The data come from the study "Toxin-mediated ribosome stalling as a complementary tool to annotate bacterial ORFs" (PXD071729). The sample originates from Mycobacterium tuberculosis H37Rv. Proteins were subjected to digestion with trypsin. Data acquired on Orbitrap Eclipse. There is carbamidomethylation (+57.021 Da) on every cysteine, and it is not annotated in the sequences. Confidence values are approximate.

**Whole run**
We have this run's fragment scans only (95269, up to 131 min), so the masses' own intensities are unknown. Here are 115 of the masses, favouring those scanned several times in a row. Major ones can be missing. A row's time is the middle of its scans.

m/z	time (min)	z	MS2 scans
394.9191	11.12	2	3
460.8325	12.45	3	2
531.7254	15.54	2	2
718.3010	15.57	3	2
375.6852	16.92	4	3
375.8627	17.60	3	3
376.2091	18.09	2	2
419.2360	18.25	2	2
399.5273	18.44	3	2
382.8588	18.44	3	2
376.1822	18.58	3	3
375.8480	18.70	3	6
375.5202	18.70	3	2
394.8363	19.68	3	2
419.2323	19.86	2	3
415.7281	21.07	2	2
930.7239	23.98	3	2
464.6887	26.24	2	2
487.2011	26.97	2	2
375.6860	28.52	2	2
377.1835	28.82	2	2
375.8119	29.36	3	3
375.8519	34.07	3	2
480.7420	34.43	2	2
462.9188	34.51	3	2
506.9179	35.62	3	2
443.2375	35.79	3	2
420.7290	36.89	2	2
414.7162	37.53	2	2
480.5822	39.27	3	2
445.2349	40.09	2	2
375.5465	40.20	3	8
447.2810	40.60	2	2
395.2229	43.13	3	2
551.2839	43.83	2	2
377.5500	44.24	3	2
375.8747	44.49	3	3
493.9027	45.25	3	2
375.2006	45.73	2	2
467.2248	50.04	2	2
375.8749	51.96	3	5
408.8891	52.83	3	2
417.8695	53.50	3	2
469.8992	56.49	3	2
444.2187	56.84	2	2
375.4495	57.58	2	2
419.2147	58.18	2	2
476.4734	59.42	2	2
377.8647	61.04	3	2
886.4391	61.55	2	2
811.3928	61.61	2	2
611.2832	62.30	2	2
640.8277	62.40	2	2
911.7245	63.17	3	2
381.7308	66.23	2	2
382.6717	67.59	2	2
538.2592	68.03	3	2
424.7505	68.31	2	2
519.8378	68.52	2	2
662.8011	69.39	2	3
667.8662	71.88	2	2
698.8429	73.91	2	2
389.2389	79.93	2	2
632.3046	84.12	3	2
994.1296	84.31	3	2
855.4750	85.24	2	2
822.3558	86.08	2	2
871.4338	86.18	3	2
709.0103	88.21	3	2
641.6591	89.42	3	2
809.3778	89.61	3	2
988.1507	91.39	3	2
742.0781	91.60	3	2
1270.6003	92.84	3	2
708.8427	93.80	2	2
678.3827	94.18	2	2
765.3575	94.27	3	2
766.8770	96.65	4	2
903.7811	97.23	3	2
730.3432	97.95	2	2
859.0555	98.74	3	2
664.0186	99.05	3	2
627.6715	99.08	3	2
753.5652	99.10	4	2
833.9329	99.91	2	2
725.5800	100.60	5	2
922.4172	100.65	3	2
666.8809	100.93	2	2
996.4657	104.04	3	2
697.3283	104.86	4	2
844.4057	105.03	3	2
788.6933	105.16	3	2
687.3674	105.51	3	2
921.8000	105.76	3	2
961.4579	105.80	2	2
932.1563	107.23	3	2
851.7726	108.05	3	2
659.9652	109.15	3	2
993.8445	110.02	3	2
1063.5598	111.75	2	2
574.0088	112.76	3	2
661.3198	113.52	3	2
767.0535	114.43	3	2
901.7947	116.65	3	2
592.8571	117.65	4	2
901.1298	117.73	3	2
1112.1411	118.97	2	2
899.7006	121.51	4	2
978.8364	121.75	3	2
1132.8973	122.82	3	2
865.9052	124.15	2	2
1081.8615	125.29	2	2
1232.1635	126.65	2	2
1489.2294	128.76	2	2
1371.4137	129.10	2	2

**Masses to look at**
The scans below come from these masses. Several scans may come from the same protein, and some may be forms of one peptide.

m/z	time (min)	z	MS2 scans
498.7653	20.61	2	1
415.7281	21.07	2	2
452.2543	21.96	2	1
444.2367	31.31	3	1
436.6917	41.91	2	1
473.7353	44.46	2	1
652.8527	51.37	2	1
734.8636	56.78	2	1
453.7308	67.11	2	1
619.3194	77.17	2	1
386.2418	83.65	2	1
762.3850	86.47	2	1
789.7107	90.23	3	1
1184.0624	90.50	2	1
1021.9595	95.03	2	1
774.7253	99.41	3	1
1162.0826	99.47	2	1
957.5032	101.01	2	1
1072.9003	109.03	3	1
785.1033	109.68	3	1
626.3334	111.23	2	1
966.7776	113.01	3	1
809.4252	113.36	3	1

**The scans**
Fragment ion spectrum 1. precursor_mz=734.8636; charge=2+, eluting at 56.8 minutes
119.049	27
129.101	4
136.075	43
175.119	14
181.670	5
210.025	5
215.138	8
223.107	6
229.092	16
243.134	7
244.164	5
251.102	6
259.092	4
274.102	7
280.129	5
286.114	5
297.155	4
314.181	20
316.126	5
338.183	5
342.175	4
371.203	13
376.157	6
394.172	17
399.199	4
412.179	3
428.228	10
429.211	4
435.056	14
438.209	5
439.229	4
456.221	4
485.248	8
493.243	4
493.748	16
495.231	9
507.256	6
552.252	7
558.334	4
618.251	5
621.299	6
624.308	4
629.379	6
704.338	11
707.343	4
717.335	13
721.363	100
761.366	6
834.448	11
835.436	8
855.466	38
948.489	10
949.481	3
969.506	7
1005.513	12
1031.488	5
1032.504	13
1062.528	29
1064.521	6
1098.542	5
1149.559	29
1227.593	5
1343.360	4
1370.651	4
Marked peaks: 721.363 (y6); 136.075 (immonium Y); 1149.559 (y11); 1062.528 (y10); 229.092 (int GGN); 175.119 (y1); 1005.513 (y9); 704.338 (y6-NH3); 834.448 (y7); 948.489 (y8); 251.102 (int YS); 223.107 (int YS-CO); 618.251 (b7-NH3); 338.183 (y2); 316.126 (int SGGN); 624.308 (y5); 439.229 (y3); 342.175 (int GGNI); 129.101 (a2); 493.243 (y4-NH3)
Ranking:
* VGYSGGNIPNATYR (confidence 99%)

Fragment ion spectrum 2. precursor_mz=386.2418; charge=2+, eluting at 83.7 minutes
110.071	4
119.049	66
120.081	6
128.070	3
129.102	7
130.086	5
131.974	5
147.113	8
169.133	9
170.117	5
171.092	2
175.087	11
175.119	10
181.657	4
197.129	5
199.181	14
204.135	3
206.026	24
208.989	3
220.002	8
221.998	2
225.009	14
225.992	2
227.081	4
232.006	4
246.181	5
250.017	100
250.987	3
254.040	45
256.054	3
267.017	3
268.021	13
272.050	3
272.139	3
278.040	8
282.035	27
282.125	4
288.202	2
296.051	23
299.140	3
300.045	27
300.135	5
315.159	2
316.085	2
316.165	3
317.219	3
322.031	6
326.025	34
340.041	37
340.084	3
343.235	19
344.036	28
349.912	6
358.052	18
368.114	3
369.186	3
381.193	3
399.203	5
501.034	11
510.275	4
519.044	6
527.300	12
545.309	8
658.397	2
Marked peaks: none
Ranking: not identified

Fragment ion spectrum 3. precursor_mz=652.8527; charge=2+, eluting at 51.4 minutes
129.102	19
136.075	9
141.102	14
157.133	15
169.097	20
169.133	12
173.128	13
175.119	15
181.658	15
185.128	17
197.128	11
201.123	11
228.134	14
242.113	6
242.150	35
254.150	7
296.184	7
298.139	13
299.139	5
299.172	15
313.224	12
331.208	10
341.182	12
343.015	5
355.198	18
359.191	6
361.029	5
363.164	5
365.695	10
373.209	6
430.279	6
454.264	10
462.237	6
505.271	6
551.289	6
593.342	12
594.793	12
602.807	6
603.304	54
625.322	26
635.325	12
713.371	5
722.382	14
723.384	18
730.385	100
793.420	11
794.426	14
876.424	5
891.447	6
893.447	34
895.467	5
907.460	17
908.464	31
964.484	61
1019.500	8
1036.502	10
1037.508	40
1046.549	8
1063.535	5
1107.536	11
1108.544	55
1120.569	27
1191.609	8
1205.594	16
Marked peaks: 730.385 (y7); 964.484 (y9); 242.150 (b3); 893.447 (y8); 1120.569 (y11); 185.128 (b2); 175.119 (y1); 299.172 (int AGVA); 157.133 (a2); 228.134 (int AGV); 365.695 (y7 2+); 136.075 (immonium Y); 1191.609 (y12); 505.271 (y5); 876.424 (y8-NH3)
Ranking:
* IAGVAYPQGTTAR (confidence 99%)
Another precursor seems to contribute: VPAENAEYVGVR (2+), giving 197.128 (b2); 331.208 (y3); 430.279 (y4); 593.342 (y5); 722.382 (y6); 793.420 (y7); 907.460 (y8); 1036.502 (y9); 1107.536 (y10)

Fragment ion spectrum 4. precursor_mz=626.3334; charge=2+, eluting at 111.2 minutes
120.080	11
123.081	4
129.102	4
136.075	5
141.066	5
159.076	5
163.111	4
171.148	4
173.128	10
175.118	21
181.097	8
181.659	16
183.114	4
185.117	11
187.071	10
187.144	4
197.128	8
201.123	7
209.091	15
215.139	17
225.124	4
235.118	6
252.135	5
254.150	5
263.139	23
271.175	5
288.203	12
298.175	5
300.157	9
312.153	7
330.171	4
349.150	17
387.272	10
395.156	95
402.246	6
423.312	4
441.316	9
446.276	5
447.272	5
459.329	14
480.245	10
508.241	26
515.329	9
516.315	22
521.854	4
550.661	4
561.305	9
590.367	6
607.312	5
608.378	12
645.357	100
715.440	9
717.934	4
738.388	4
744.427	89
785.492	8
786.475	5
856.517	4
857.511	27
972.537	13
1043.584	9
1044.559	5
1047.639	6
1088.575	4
Marked peaks: 645.357 (y5); 395.156 (b4); 744.427 (y6); 857.511 (y7); 508.241 (b5); 516.315 (y4); 175.118 (y1); 209.091 (b2); 972.537 (y8); 288.203 (y2); 387.272 (y3); 480.245 (a5); 187.071 (int AD); 1043.584 (y9); 300.157 (int ADL); 181.097 (a2); 159.076 (int AD-CO); 271.175 (y2-NH3); 607.312 (b6); 252.135 (a3)
Ranking:
* [-17.0265]-QPADLVEEVLR (confidence 99%)

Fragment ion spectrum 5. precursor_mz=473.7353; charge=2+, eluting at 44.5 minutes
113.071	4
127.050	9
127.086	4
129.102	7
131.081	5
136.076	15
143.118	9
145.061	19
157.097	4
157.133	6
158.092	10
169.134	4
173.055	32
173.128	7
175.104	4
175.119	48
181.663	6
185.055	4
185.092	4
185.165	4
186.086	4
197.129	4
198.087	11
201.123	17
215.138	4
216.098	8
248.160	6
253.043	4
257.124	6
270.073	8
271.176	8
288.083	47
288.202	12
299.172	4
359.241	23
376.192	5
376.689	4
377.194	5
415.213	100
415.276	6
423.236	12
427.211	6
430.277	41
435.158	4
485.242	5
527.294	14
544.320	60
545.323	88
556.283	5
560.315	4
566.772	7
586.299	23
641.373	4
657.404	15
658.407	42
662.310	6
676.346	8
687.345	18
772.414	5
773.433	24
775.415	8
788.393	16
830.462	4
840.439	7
Marked peaks: 175.119 (y1); 586.299 (y4); 687.345 (y5); 788.393 (y6); 136.076 (immonium Y); 423.236 (y3); 158.092 (y1-NH3); 131.081 (a2)
Ranking:
* GTTTYTFR (confidence 90%)
Another precursor seems to contribute: DGDLNAAIR (2+), giving 173.055 (b2); 288.083 (b3); 288.202 (y2); 359.241 (y3); 430.277 (y4); 544.320 (y5); 657.404 (y6)

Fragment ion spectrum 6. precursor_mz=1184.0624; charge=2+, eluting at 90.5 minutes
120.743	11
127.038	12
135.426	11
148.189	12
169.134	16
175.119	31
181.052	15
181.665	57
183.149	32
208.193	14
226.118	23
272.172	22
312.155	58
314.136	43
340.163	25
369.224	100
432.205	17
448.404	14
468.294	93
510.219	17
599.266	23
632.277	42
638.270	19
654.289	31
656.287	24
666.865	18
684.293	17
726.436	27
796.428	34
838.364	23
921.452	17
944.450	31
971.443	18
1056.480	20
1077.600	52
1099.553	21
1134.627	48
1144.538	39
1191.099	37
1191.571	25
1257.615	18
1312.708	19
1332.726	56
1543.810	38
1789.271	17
Marked peaks: 314.136 (b3); 632.277 (y5); 1144.538 (y10); 944.450 (y8); 175.119 (y1); 272.172 (y2); 1056.480 (y9-NH3); 1257.615 (y11); 432.205 (y3)
Ranking:
* TDPIPVDQEDLAEQAIAECPR (confidence 90%)
Another precursor seems to contribute: TEPVDSEAGVALPSPQNGEQPNPTGPALNVDVPPR (3+), giving 369.224 (y3); 468.294 (y4); 796.428 (y7); 1077.600 (y10); 1134.627 (y11); 1332.726 (y13); 1543.810 (y15)

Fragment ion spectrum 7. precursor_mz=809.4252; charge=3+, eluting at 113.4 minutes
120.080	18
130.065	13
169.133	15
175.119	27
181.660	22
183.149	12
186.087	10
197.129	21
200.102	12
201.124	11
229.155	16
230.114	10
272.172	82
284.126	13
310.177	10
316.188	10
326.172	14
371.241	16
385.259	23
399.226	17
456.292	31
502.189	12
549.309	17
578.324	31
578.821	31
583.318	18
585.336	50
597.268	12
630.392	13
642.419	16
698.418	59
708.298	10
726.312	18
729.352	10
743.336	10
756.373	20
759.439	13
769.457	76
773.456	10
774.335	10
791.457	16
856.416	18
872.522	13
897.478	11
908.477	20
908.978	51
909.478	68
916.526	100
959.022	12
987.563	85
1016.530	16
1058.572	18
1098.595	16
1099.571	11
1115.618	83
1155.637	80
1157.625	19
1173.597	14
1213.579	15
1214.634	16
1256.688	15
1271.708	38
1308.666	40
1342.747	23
Marked peaks: 1155.637 (y10); 578.821 (y10 2+ isotope); 578.324 (y10 2+); 175.119 (y1); 1058.572 (y9); 399.226 (b4); 1256.688 (y11); 759.439 (y6); 872.522 (y7); 630.392 (y5); 201.124 (a2); 1099.571 (y21 2+); 310.177 (b3-H2O)
Ranking:
* EVVAVGASGWDVTPGELEQTLLR (confidence 90%)

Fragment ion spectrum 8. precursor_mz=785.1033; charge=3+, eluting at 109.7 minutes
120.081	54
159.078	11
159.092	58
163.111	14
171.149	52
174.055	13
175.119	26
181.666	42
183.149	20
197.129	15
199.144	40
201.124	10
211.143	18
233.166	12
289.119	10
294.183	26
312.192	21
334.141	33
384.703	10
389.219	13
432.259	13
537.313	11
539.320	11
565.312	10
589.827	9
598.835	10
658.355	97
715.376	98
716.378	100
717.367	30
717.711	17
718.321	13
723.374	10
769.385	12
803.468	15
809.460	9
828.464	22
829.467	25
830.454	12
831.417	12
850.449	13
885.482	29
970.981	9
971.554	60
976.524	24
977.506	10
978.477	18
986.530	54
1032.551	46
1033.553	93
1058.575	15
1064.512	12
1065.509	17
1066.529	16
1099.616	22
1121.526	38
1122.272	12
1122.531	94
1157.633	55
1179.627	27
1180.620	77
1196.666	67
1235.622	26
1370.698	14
Marked peaks: 658.355 (y6); 1196.666 (y11); 971.554 (b10); 159.092 (immonium W); 1157.633 (b11); 986.530 (y9); 885.482 (y8); 1179.627 (y11-NH3); 294.183 (b3); 175.119 (y1); 1099.616 (y10); 312.192 (int PLT); 197.129 (b2); 803.468 (b8); 432.259 (y4); 769.385 (y7-NH3); 539.320 (int PLTVQ); 384.703 (y7-H2O 2+); 598.835 (y11 2+); 565.312 (int PAWPL); 589.827 (y11-H2O 2+)
Ranking:
* VPPLPIEGPAWPLTVQPETGVR (confidence 99%)

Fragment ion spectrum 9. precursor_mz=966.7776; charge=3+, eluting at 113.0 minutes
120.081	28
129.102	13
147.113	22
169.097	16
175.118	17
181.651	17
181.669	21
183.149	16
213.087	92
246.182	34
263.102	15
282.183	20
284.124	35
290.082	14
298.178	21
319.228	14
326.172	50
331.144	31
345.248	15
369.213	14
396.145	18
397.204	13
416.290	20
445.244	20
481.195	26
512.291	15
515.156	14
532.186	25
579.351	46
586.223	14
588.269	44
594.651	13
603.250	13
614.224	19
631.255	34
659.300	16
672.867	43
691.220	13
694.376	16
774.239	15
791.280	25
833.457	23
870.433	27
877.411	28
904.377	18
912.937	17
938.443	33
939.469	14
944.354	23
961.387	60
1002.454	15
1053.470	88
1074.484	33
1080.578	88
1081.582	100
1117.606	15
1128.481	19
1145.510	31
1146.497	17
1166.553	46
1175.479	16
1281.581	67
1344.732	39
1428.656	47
Marked peaks: 213.087 (int PD); 1053.470 (y9); 1281.581 (y11); 961.387 (b9); 326.172 (int PDI); 1428.656 (y12); 1166.553 (y10); 579.351 (y5); 588.269 (int PDIFD); 284.124 (int APD); 246.182 (y2); 631.255 (b6); 1074.484 (b10); 938.443 (y8); 331.144 (int AVC); 1145.510 (b11); 120.081 (immonium F); 877.411 (y15 2+); 532.186 (b5); 791.280 (b7); 944.354 (b9-NH3); 147.113 (y1); 282.183 (int IAP); 416.290 (y4); 614.224 (b6-NH3); 1128.481 (b11-NH3); 904.377 (b8); 912.937 (y16 2+); 694.376 (y6); 169.097 (int AP); 774.239 (b7-NH3); 263.102 (int FD); 345.248 (y3); 290.082 (b2); 515.156 (b5-NH3); 129.102 (y1-H2O)
Ranking:
* CEGNAVCLGIAPDIFDLDDEDYAVVK (confidence 99%)

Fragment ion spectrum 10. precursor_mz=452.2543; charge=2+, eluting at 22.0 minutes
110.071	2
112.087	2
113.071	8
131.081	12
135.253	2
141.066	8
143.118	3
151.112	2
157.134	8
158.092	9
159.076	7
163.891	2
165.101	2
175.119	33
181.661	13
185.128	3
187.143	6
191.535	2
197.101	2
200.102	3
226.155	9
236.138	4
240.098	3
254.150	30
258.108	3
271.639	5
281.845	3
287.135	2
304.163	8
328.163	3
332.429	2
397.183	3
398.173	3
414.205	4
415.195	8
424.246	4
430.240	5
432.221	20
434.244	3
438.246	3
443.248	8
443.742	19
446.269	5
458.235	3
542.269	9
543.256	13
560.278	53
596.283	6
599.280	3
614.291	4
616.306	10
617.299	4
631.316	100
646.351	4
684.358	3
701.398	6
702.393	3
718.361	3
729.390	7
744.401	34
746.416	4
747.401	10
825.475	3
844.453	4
Marked peaks: 175.119 (y1); 443.742 (parent-NH3 2+); 747.401 (y7); 616.306 (b6); 158.092 (y1-NH3); 443.248 (parent-H2O 2+); 729.390 (b7); 701.398 (a7); 430.240 (a4); 446.269 (y4); 646.351 (y6); 599.280 (b6-NH3); 458.235 (b4); 112.087 (immonium R-NH3)
Ranking:
* RTAESALR (confidence 98%)
Another precursor seems to contribute: GTLAQQER (2+), giving 159.076 (b2); 304.163 (y2); 432.221 (y3); 560.278 (y4); 631.316 (y5); 744.401 (y6)

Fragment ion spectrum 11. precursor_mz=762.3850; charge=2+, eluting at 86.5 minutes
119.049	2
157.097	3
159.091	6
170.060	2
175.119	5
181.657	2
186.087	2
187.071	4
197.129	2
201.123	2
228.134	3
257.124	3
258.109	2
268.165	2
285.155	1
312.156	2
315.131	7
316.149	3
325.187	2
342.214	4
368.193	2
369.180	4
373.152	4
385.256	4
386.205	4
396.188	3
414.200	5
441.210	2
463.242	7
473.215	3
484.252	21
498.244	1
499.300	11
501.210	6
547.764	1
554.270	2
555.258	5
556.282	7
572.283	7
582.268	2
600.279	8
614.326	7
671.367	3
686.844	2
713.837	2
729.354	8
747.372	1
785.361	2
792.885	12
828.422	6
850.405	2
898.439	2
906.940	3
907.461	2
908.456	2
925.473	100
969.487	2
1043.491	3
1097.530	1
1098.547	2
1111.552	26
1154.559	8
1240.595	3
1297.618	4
Marked peaks: 484.252 (b7); 1154.559 (y11); 159.091 (immonium W); 175.119 (y1); 257.124 (b4); 969.487 (y8); 785.361 (y6); 186.087 (int GGA); 898.439 (y7); 1097.530 (y10)
Ranking:
* GAAGIGGAALWDPPDR (confidence 99%)
Another precursor seems to contribute: VGAGEWPVDDNPLR (2+), giving 157.097 (b2); 228.134 (b3); 285.155 (b4); 385.256 (y3); 414.200 (b5); 499.300 (y4); 600.279 (b6); 614.326 (y5); 729.354 (y6); 828.422 (y7); 925.473 (y8); 1111.552 (y9); 1240.595 (y10); 1297.618 (y11)

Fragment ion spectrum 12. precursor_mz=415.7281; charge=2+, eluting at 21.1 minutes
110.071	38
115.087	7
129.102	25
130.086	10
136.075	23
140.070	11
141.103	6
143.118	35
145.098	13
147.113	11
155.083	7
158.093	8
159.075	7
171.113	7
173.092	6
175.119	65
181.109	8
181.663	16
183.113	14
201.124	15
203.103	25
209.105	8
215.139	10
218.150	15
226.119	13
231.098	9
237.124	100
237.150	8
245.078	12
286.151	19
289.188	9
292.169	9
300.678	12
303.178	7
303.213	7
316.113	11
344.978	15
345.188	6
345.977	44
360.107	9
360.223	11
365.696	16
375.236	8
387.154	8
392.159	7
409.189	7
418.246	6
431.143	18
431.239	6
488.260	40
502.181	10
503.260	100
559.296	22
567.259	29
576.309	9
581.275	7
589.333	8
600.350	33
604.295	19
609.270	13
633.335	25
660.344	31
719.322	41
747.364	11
Marked peaks: 175.119 (y1); 488.260 (y4); 143.118 (a2); 660.344 (y6); 559.296 (y5); 286.151 (y2-NH3); 158.093 (y1-NH3); 303.178 (y2); 171.113 (b2); 431.239 (y3)
Ranking:
* GLTAGQQR (confidence 99%)

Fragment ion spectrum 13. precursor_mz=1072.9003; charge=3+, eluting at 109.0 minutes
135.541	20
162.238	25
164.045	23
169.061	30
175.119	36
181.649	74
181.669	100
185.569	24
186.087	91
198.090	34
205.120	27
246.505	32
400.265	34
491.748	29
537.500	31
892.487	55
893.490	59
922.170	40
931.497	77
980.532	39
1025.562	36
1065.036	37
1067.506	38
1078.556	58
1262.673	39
Marked peaks: none
Ranking: none found

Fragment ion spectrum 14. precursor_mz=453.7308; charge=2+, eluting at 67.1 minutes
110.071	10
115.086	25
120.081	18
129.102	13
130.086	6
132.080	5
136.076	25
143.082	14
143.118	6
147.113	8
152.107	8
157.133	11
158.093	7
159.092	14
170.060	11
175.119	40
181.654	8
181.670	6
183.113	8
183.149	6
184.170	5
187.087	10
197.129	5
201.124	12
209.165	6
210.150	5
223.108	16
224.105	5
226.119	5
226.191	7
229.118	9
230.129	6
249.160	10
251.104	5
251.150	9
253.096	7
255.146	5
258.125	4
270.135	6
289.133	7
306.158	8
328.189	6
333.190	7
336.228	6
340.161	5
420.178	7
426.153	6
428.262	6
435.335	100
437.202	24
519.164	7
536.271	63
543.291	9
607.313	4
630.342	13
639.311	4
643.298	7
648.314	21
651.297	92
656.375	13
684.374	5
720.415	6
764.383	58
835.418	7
Marked peaks: 651.297 (y5); 536.271 (y4); 764.383 (y6); 175.119 (y1); 115.086 (a2); 437.202 (y3); 143.082 (b2); 201.124 (int LD-CO); 229.118 (int LD); 306.158 (y2); 835.418 (y7); 420.178 (y3-NH3); 289.133 (y2-NH3); 158.093 (y1-NH3); 328.189 (int LDV)
Ranking:
* AALDVMMR (confidence 99%)

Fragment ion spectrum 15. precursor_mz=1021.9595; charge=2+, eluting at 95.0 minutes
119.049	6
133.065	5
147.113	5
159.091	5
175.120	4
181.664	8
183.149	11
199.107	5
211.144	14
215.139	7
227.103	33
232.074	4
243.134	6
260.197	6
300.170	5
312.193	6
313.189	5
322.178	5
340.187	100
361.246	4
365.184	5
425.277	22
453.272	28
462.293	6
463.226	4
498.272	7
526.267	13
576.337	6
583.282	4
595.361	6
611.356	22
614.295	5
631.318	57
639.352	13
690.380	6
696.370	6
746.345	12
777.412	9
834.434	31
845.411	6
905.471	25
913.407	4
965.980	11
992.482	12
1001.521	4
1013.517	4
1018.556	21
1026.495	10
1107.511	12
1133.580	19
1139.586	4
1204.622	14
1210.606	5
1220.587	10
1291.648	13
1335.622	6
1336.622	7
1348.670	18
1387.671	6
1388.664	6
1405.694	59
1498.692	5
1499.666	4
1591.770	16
Marked peaks: 631.318 (y6); 992.482 (y9); 1107.511 (y10); 746.345 (y7); 1220.587 (y11); 215.139 (a2); 1336.622 (y12 isotope); 243.134 (b2); 1335.622 (y12); 845.411 (y8); 614.295 (y6-NH3); 1498.692 (y13); 463.226 (y4); 175.120 (y1)
Ranking:
* ELACAYDLDFVDPASNSR (confidence 98%)
Another precursor seems to contribute: LPELWGGSADLAGSNNTTIK (2+), giving 147.113 (y1); 211.144 (b2); 260.197 (y2); 340.187 (b3); 361.246 (y3); 453.272 (b4); 462.293 (y4); 576.337 (y5); 639.352 (b5); 690.380 (y6); 696.370 (b6); 777.412 (y7); 834.434 (y8); 905.471 (y9); 1018.556 (y10); 1026.495 (b10); 1133.580 (y11); 1204.622 (y12); 1210.606 (b12); 1291.648 (y13); 1348.670 (y14); 1405.694 (y15); 1591.770 (y16)

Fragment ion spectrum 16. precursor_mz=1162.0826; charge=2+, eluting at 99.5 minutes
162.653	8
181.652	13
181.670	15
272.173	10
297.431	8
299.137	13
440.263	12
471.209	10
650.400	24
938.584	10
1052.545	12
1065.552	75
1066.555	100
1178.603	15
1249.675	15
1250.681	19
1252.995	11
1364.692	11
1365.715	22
Marked peaks: 1066.555 (y10 isotope); 1065.552 (y10); 650.400 (y6); 1250.681 (y12 isotope); 1249.675 (y12); 440.263 (y4); 1364.692 (y13); 272.173 (y2); 471.209 (b5-H2O)
Ranking:
* GTCAVELNLDAIPCSAPLPAPR selected as M+1 (confidence 90%)

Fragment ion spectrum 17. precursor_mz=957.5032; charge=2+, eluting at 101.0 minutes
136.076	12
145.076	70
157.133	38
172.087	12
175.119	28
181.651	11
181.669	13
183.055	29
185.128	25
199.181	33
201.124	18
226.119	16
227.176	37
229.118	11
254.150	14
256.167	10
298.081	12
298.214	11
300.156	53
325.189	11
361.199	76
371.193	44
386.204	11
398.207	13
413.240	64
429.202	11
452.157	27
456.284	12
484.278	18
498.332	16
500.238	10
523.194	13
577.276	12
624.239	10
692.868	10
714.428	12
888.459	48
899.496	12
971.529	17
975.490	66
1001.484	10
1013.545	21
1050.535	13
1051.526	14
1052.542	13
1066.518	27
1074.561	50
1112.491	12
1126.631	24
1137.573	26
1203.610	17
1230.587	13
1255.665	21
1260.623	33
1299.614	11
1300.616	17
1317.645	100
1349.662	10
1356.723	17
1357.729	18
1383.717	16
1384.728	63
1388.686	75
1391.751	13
Marked peaks: 1317.645 (y12); 361.199 (y2); 1388.686 (y13); 975.490 (y8); 413.240 (b4); 300.156 (int LAD); 1074.561 (y9); 888.459 (y7); 371.193 (int ADIA); 157.133 (int LA-CO); 227.176 (b2); 1260.623 (y11); 199.181 (a2); 175.119 (y1); 185.128 (int LA); 201.124 (int DI-CO); 1300.616 (y12-NH3); 1203.610 (y10); 577.276 (y4); 298.214 (b3); 229.118 (int DI)
Ranking:
* LLADIAGGEVSPTLTDWR (confidence 99%)

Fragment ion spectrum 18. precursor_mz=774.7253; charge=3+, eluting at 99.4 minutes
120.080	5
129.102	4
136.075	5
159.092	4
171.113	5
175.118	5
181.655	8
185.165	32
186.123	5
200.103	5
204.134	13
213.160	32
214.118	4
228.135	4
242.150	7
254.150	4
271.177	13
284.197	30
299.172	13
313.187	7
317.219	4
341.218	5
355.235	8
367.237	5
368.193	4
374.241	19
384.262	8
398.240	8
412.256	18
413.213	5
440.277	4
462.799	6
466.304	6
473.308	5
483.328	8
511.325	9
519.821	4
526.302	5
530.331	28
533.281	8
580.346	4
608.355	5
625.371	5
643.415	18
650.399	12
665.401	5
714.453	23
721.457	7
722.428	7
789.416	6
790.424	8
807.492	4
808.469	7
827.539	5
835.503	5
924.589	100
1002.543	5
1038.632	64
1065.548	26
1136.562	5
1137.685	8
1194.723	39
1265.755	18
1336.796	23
Marked peaks: 1065.548 (y10); 650.399 (y6); 533.281 (y10 2+); 808.469 (y8); 1002.543 (y19 2+); 175.118 (y1)
Ranking:
* GTCAVELNLDAIPCSAPLPAPR (confidence 60%)
Another precursor seems to contribute: LVAAGVNPIALGVGIGK (2+), giving 204.134 (y2); 213.160 (b2); 284.197 (b3); 317.219 (y3); 355.235 (b4); 374.241 (y4); 412.256 (b5); 473.308 (y5); 511.325 (b6); 530.331 (y6); 625.371 (b7); 643.415 (y7); 714.453 (y8); 827.539 (y9); 835.503 (b9); 924.589 (y10); 1038.632 (y11); 1194.723 (y13); 1265.755 (y14); 1336.796 (y15)

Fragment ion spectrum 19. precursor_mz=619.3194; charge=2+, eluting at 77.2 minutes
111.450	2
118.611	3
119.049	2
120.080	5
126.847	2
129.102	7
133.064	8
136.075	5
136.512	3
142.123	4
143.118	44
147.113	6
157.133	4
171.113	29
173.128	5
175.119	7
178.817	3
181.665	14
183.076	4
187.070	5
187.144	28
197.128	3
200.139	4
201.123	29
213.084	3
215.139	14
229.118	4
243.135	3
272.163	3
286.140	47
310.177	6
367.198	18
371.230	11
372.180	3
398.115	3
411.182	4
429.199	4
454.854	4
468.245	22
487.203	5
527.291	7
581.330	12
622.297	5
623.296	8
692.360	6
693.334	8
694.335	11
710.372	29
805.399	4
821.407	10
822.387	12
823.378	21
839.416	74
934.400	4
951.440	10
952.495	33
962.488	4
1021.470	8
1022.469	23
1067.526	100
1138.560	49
Marked peaks: 1067.526 (y9); 839.416 (y7); 1138.560 (y10); 286.140 (b3); 143.118 (a2); 952.495 (y8); 171.113 (b2); 710.372 (y6); 201.123 (int DI-CO); 187.144 (int LT-CO); 468.245 (y4); 367.198 (y3); 215.139 (int LT); 581.330 (y5); 822.387 (y7-NH3); 821.407 (y7-H2O); 129.102 (y1-H2O); 310.177 (y2); 692.360 (y6-H2O); 147.113 (y1); 487.203 (int DIEE); 136.075 (immonium Y); 187.070 (int AD); 429.199 (int ADIE); 229.118 (int DI); 372.180 (int IEE); 272.163 (int LTG); 243.135 (int IE); 197.128 (int LT-H2O)
Ranking:
* VADIEELTGYK (confidence 99%)

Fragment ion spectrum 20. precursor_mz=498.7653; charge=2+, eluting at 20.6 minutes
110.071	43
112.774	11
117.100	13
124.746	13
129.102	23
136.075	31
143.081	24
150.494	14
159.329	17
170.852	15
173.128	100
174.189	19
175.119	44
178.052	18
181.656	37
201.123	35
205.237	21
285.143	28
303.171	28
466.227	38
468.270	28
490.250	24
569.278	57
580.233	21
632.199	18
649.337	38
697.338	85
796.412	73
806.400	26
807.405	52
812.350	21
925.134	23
Marked peaks: 173.128 (a2); 697.338 (y5); 796.412 (y6); 569.278 (y4); 175.119 (y1); 110.071 (immonium H); 201.123 (b2); 285.143 (y4 2+); 490.250 (parent-NH3 2+)
Ranking:
* SLVQHQER (confidence 95%)

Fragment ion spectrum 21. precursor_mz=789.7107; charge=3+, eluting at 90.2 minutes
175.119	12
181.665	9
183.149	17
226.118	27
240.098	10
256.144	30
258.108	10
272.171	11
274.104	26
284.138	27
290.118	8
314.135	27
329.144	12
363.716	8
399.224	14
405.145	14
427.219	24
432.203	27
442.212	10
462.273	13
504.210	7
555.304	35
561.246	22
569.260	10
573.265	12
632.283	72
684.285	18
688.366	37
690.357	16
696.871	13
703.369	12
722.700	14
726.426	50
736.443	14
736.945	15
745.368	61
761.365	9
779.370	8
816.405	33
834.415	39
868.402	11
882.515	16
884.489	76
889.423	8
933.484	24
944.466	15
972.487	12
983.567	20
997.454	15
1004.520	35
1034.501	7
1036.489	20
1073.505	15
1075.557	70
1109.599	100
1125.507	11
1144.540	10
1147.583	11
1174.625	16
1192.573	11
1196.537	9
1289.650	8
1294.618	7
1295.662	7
The same neutral mass as scan 6, at another charge and at about the same time. Recurring here: that scan's b3, y1, y2, y3, y5, y8 and y10.
Marked peaks: 632.283 (y5); 745.368 (y6); 816.405 (y7); 432.203 (y3); 314.135 (b3); 427.219 (b4); 561.246 (y4); 684.285 (int PVDQED); 944.466 (y8); 1073.505 (y9); 399.224 (a4); 329.144 (int AEQ); 175.119 (y1); 272.171 (y2); 569.260 (int PVDQE); 1144.540 (y10); 1294.618 (b12)
Ranking:
* TDPIPVDQEDLAEQAIAECPR (confidence 99%)
Another precursor seems to contribute: SGEMVAAVMQEGLTR (2+), giving 274.104 (b3); 405.145 (b4); 504.210 (b5); 703.369 (y6); 834.415 (y7); 933.484 (y8); 1004.520 (y9); 1075.557 (y10); 1174.625 (y11)

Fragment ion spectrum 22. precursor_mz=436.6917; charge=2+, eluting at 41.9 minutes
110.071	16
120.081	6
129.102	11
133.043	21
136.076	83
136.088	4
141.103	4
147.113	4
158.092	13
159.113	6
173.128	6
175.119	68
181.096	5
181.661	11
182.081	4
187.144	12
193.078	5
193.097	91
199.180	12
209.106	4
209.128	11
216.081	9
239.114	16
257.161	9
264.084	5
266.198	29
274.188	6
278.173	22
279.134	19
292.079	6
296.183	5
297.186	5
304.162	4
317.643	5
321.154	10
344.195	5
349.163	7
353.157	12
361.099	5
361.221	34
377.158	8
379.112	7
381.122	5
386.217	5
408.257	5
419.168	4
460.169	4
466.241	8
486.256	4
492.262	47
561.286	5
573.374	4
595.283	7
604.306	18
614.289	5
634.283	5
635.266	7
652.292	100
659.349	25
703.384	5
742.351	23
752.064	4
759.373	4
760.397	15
Marked peaks: 652.292 (y5); 193.097 (a2); 136.076 (immonium Y); 175.119 (y1); 492.262 (y4); 361.221 (y3); 133.043 (immonium C(cam)); 158.092 (y1-NH3); 257.161 (y2-NH3); 379.112 (int CMS); 635.266 (y5-NH3); 274.188 (y2); 292.079 (int CM); 344.195 (y3-NH3); 381.122 (b3); 317.643 (y5-H2O 2+); 634.283 (y5-H2O); 264.084 (int CM-CO); 361.099 (int CMS-H2O)
Ranking:
* GYCMSVR (confidence 99%)

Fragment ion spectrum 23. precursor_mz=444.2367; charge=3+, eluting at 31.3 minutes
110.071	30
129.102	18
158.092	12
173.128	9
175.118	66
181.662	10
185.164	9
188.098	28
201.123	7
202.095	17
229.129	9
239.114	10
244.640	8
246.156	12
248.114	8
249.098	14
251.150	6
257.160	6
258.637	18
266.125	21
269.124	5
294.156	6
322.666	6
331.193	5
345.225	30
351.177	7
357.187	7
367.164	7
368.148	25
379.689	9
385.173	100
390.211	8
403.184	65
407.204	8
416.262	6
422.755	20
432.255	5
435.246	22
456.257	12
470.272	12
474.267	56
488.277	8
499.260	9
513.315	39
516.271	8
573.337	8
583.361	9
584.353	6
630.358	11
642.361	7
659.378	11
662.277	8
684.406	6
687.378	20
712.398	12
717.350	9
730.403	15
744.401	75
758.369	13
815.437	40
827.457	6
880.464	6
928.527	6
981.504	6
Marked peaks: 385.173 (b3-H2O); 744.401 (y8); 175.118 (y1); 403.184 (b3); 474.267 (y4); 815.437 (y9); 345.225 (y3); 110.071 (immonium H); 266.125 (b2); 687.378 (y7); 258.637 (b4 2+); 202.095 (b3 2+); 249.098 (b2-NH3); 758.369 (b8); 246.156 (y2); 456.257 (y4-H2O); 158.092 (y1-NH3); 630.358 (y6); 229.129 (y2-NH3); 379.689 (b8 2+); 573.337 (y5); 248.114 (b2-H2O); 516.271 (b4); 351.177 (b7 2+); 294.156 (b5 2+); 322.666 (b6 2+); 251.150 (int HL); 928.527 (y10)
Ranking:
* HQHLAGGGVEVAR (confidence 99%)
Another precursor seems to contribute: RAELIER (2+), giving 357.187 (b3); 470.272 (b4); 583.361 (b5); 712.398 (b6)

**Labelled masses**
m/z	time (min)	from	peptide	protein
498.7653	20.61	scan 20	SLVQHQER	pimF
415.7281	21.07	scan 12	GLTAGQQR	pheT
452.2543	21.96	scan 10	RTAESALR	msrA
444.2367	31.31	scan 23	HQHLAGGGVEVAR	GCN5-related N-acetyltransferase (P96810)
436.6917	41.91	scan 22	GYCMSVR	pheT
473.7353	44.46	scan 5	GTTTYTFR	pimF
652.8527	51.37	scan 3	IAGVAYPQGTTAR	pheT
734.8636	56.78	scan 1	VGYSGGNIPNATYR	msrA
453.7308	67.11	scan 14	AALDVMMR	GCN5-related N-acetyltransferase (P96810)
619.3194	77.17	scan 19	VADIEELTGYK	pheT
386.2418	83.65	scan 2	unlabelled	-
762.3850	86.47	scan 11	GAAGIGGAALWDPPDR	GCN5-related N-acetyltransferase (P96810)
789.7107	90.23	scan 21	TDPIPVDQEDLAEQAIAECPR	fdxD
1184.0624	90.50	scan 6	TDPIPVDQEDLAEQAIAECPR	fdxD
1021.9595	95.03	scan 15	ELACAYDLDFVDPASNSR	pheT
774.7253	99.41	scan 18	GTCAVELNLDAIPCSAPLPAPR (uncertain)	pheT, if the peptide is right
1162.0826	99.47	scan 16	GTCAVELNLDAIPCSAPLPAPR selected as M+1	pheT
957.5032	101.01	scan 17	LLADIAGGEVSPTLTDWR	pheT
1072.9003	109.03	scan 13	unlabelled	-
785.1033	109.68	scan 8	VPPLPIEGPAWPLTVQPETGVR	pheT
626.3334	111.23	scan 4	[-17.0265]-QPADLVEEVLR	pheT
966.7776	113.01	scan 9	CEGNAVCLGIAPDIFDLDDEDYAVVK	fdxD
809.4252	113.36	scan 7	EVVAVGASGWDVTPGELEQTLLR	pheT

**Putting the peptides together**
- Scans 1 and 10: 2 peptides of Peptide methionine sulfoxide reductase MsrA (msrA, P9WJM5). These scans cover residues 32-45 and 166-173 of its 182 residues.
- Scans 3, 4, 7, 8, 12, 15, 16, 17, 19 and 22: 10 peptides of Phenylalanine--tRNA ligase beta subunit (pheT, P9WFU1). These scans cover residues 10-32, 55-65, 174-180, 185-224, 389-406, 429-441, 470-480, 499-506 and 714-735 of its 831 residues. Scan 18 may belong here too.
- Scans 5 and 20: 2 peptides of Putative glycosyltransferases (pimF, P9WMX5). These scans cover residues 166-173 and 199-206 of its 342 residues.
- Scans 6, 9 and 21: 2 peptides of Ferredoxin (fdxD, I6X7H4). These scans cover residues 10-56 of its 63 residues.
- Scans 11, 14 and 23: 3 peptides of GCN5-related N-acetyltransferase (Rv0133, P96810). These scans cover residues 54-82 and 110-117 of its 201 residues.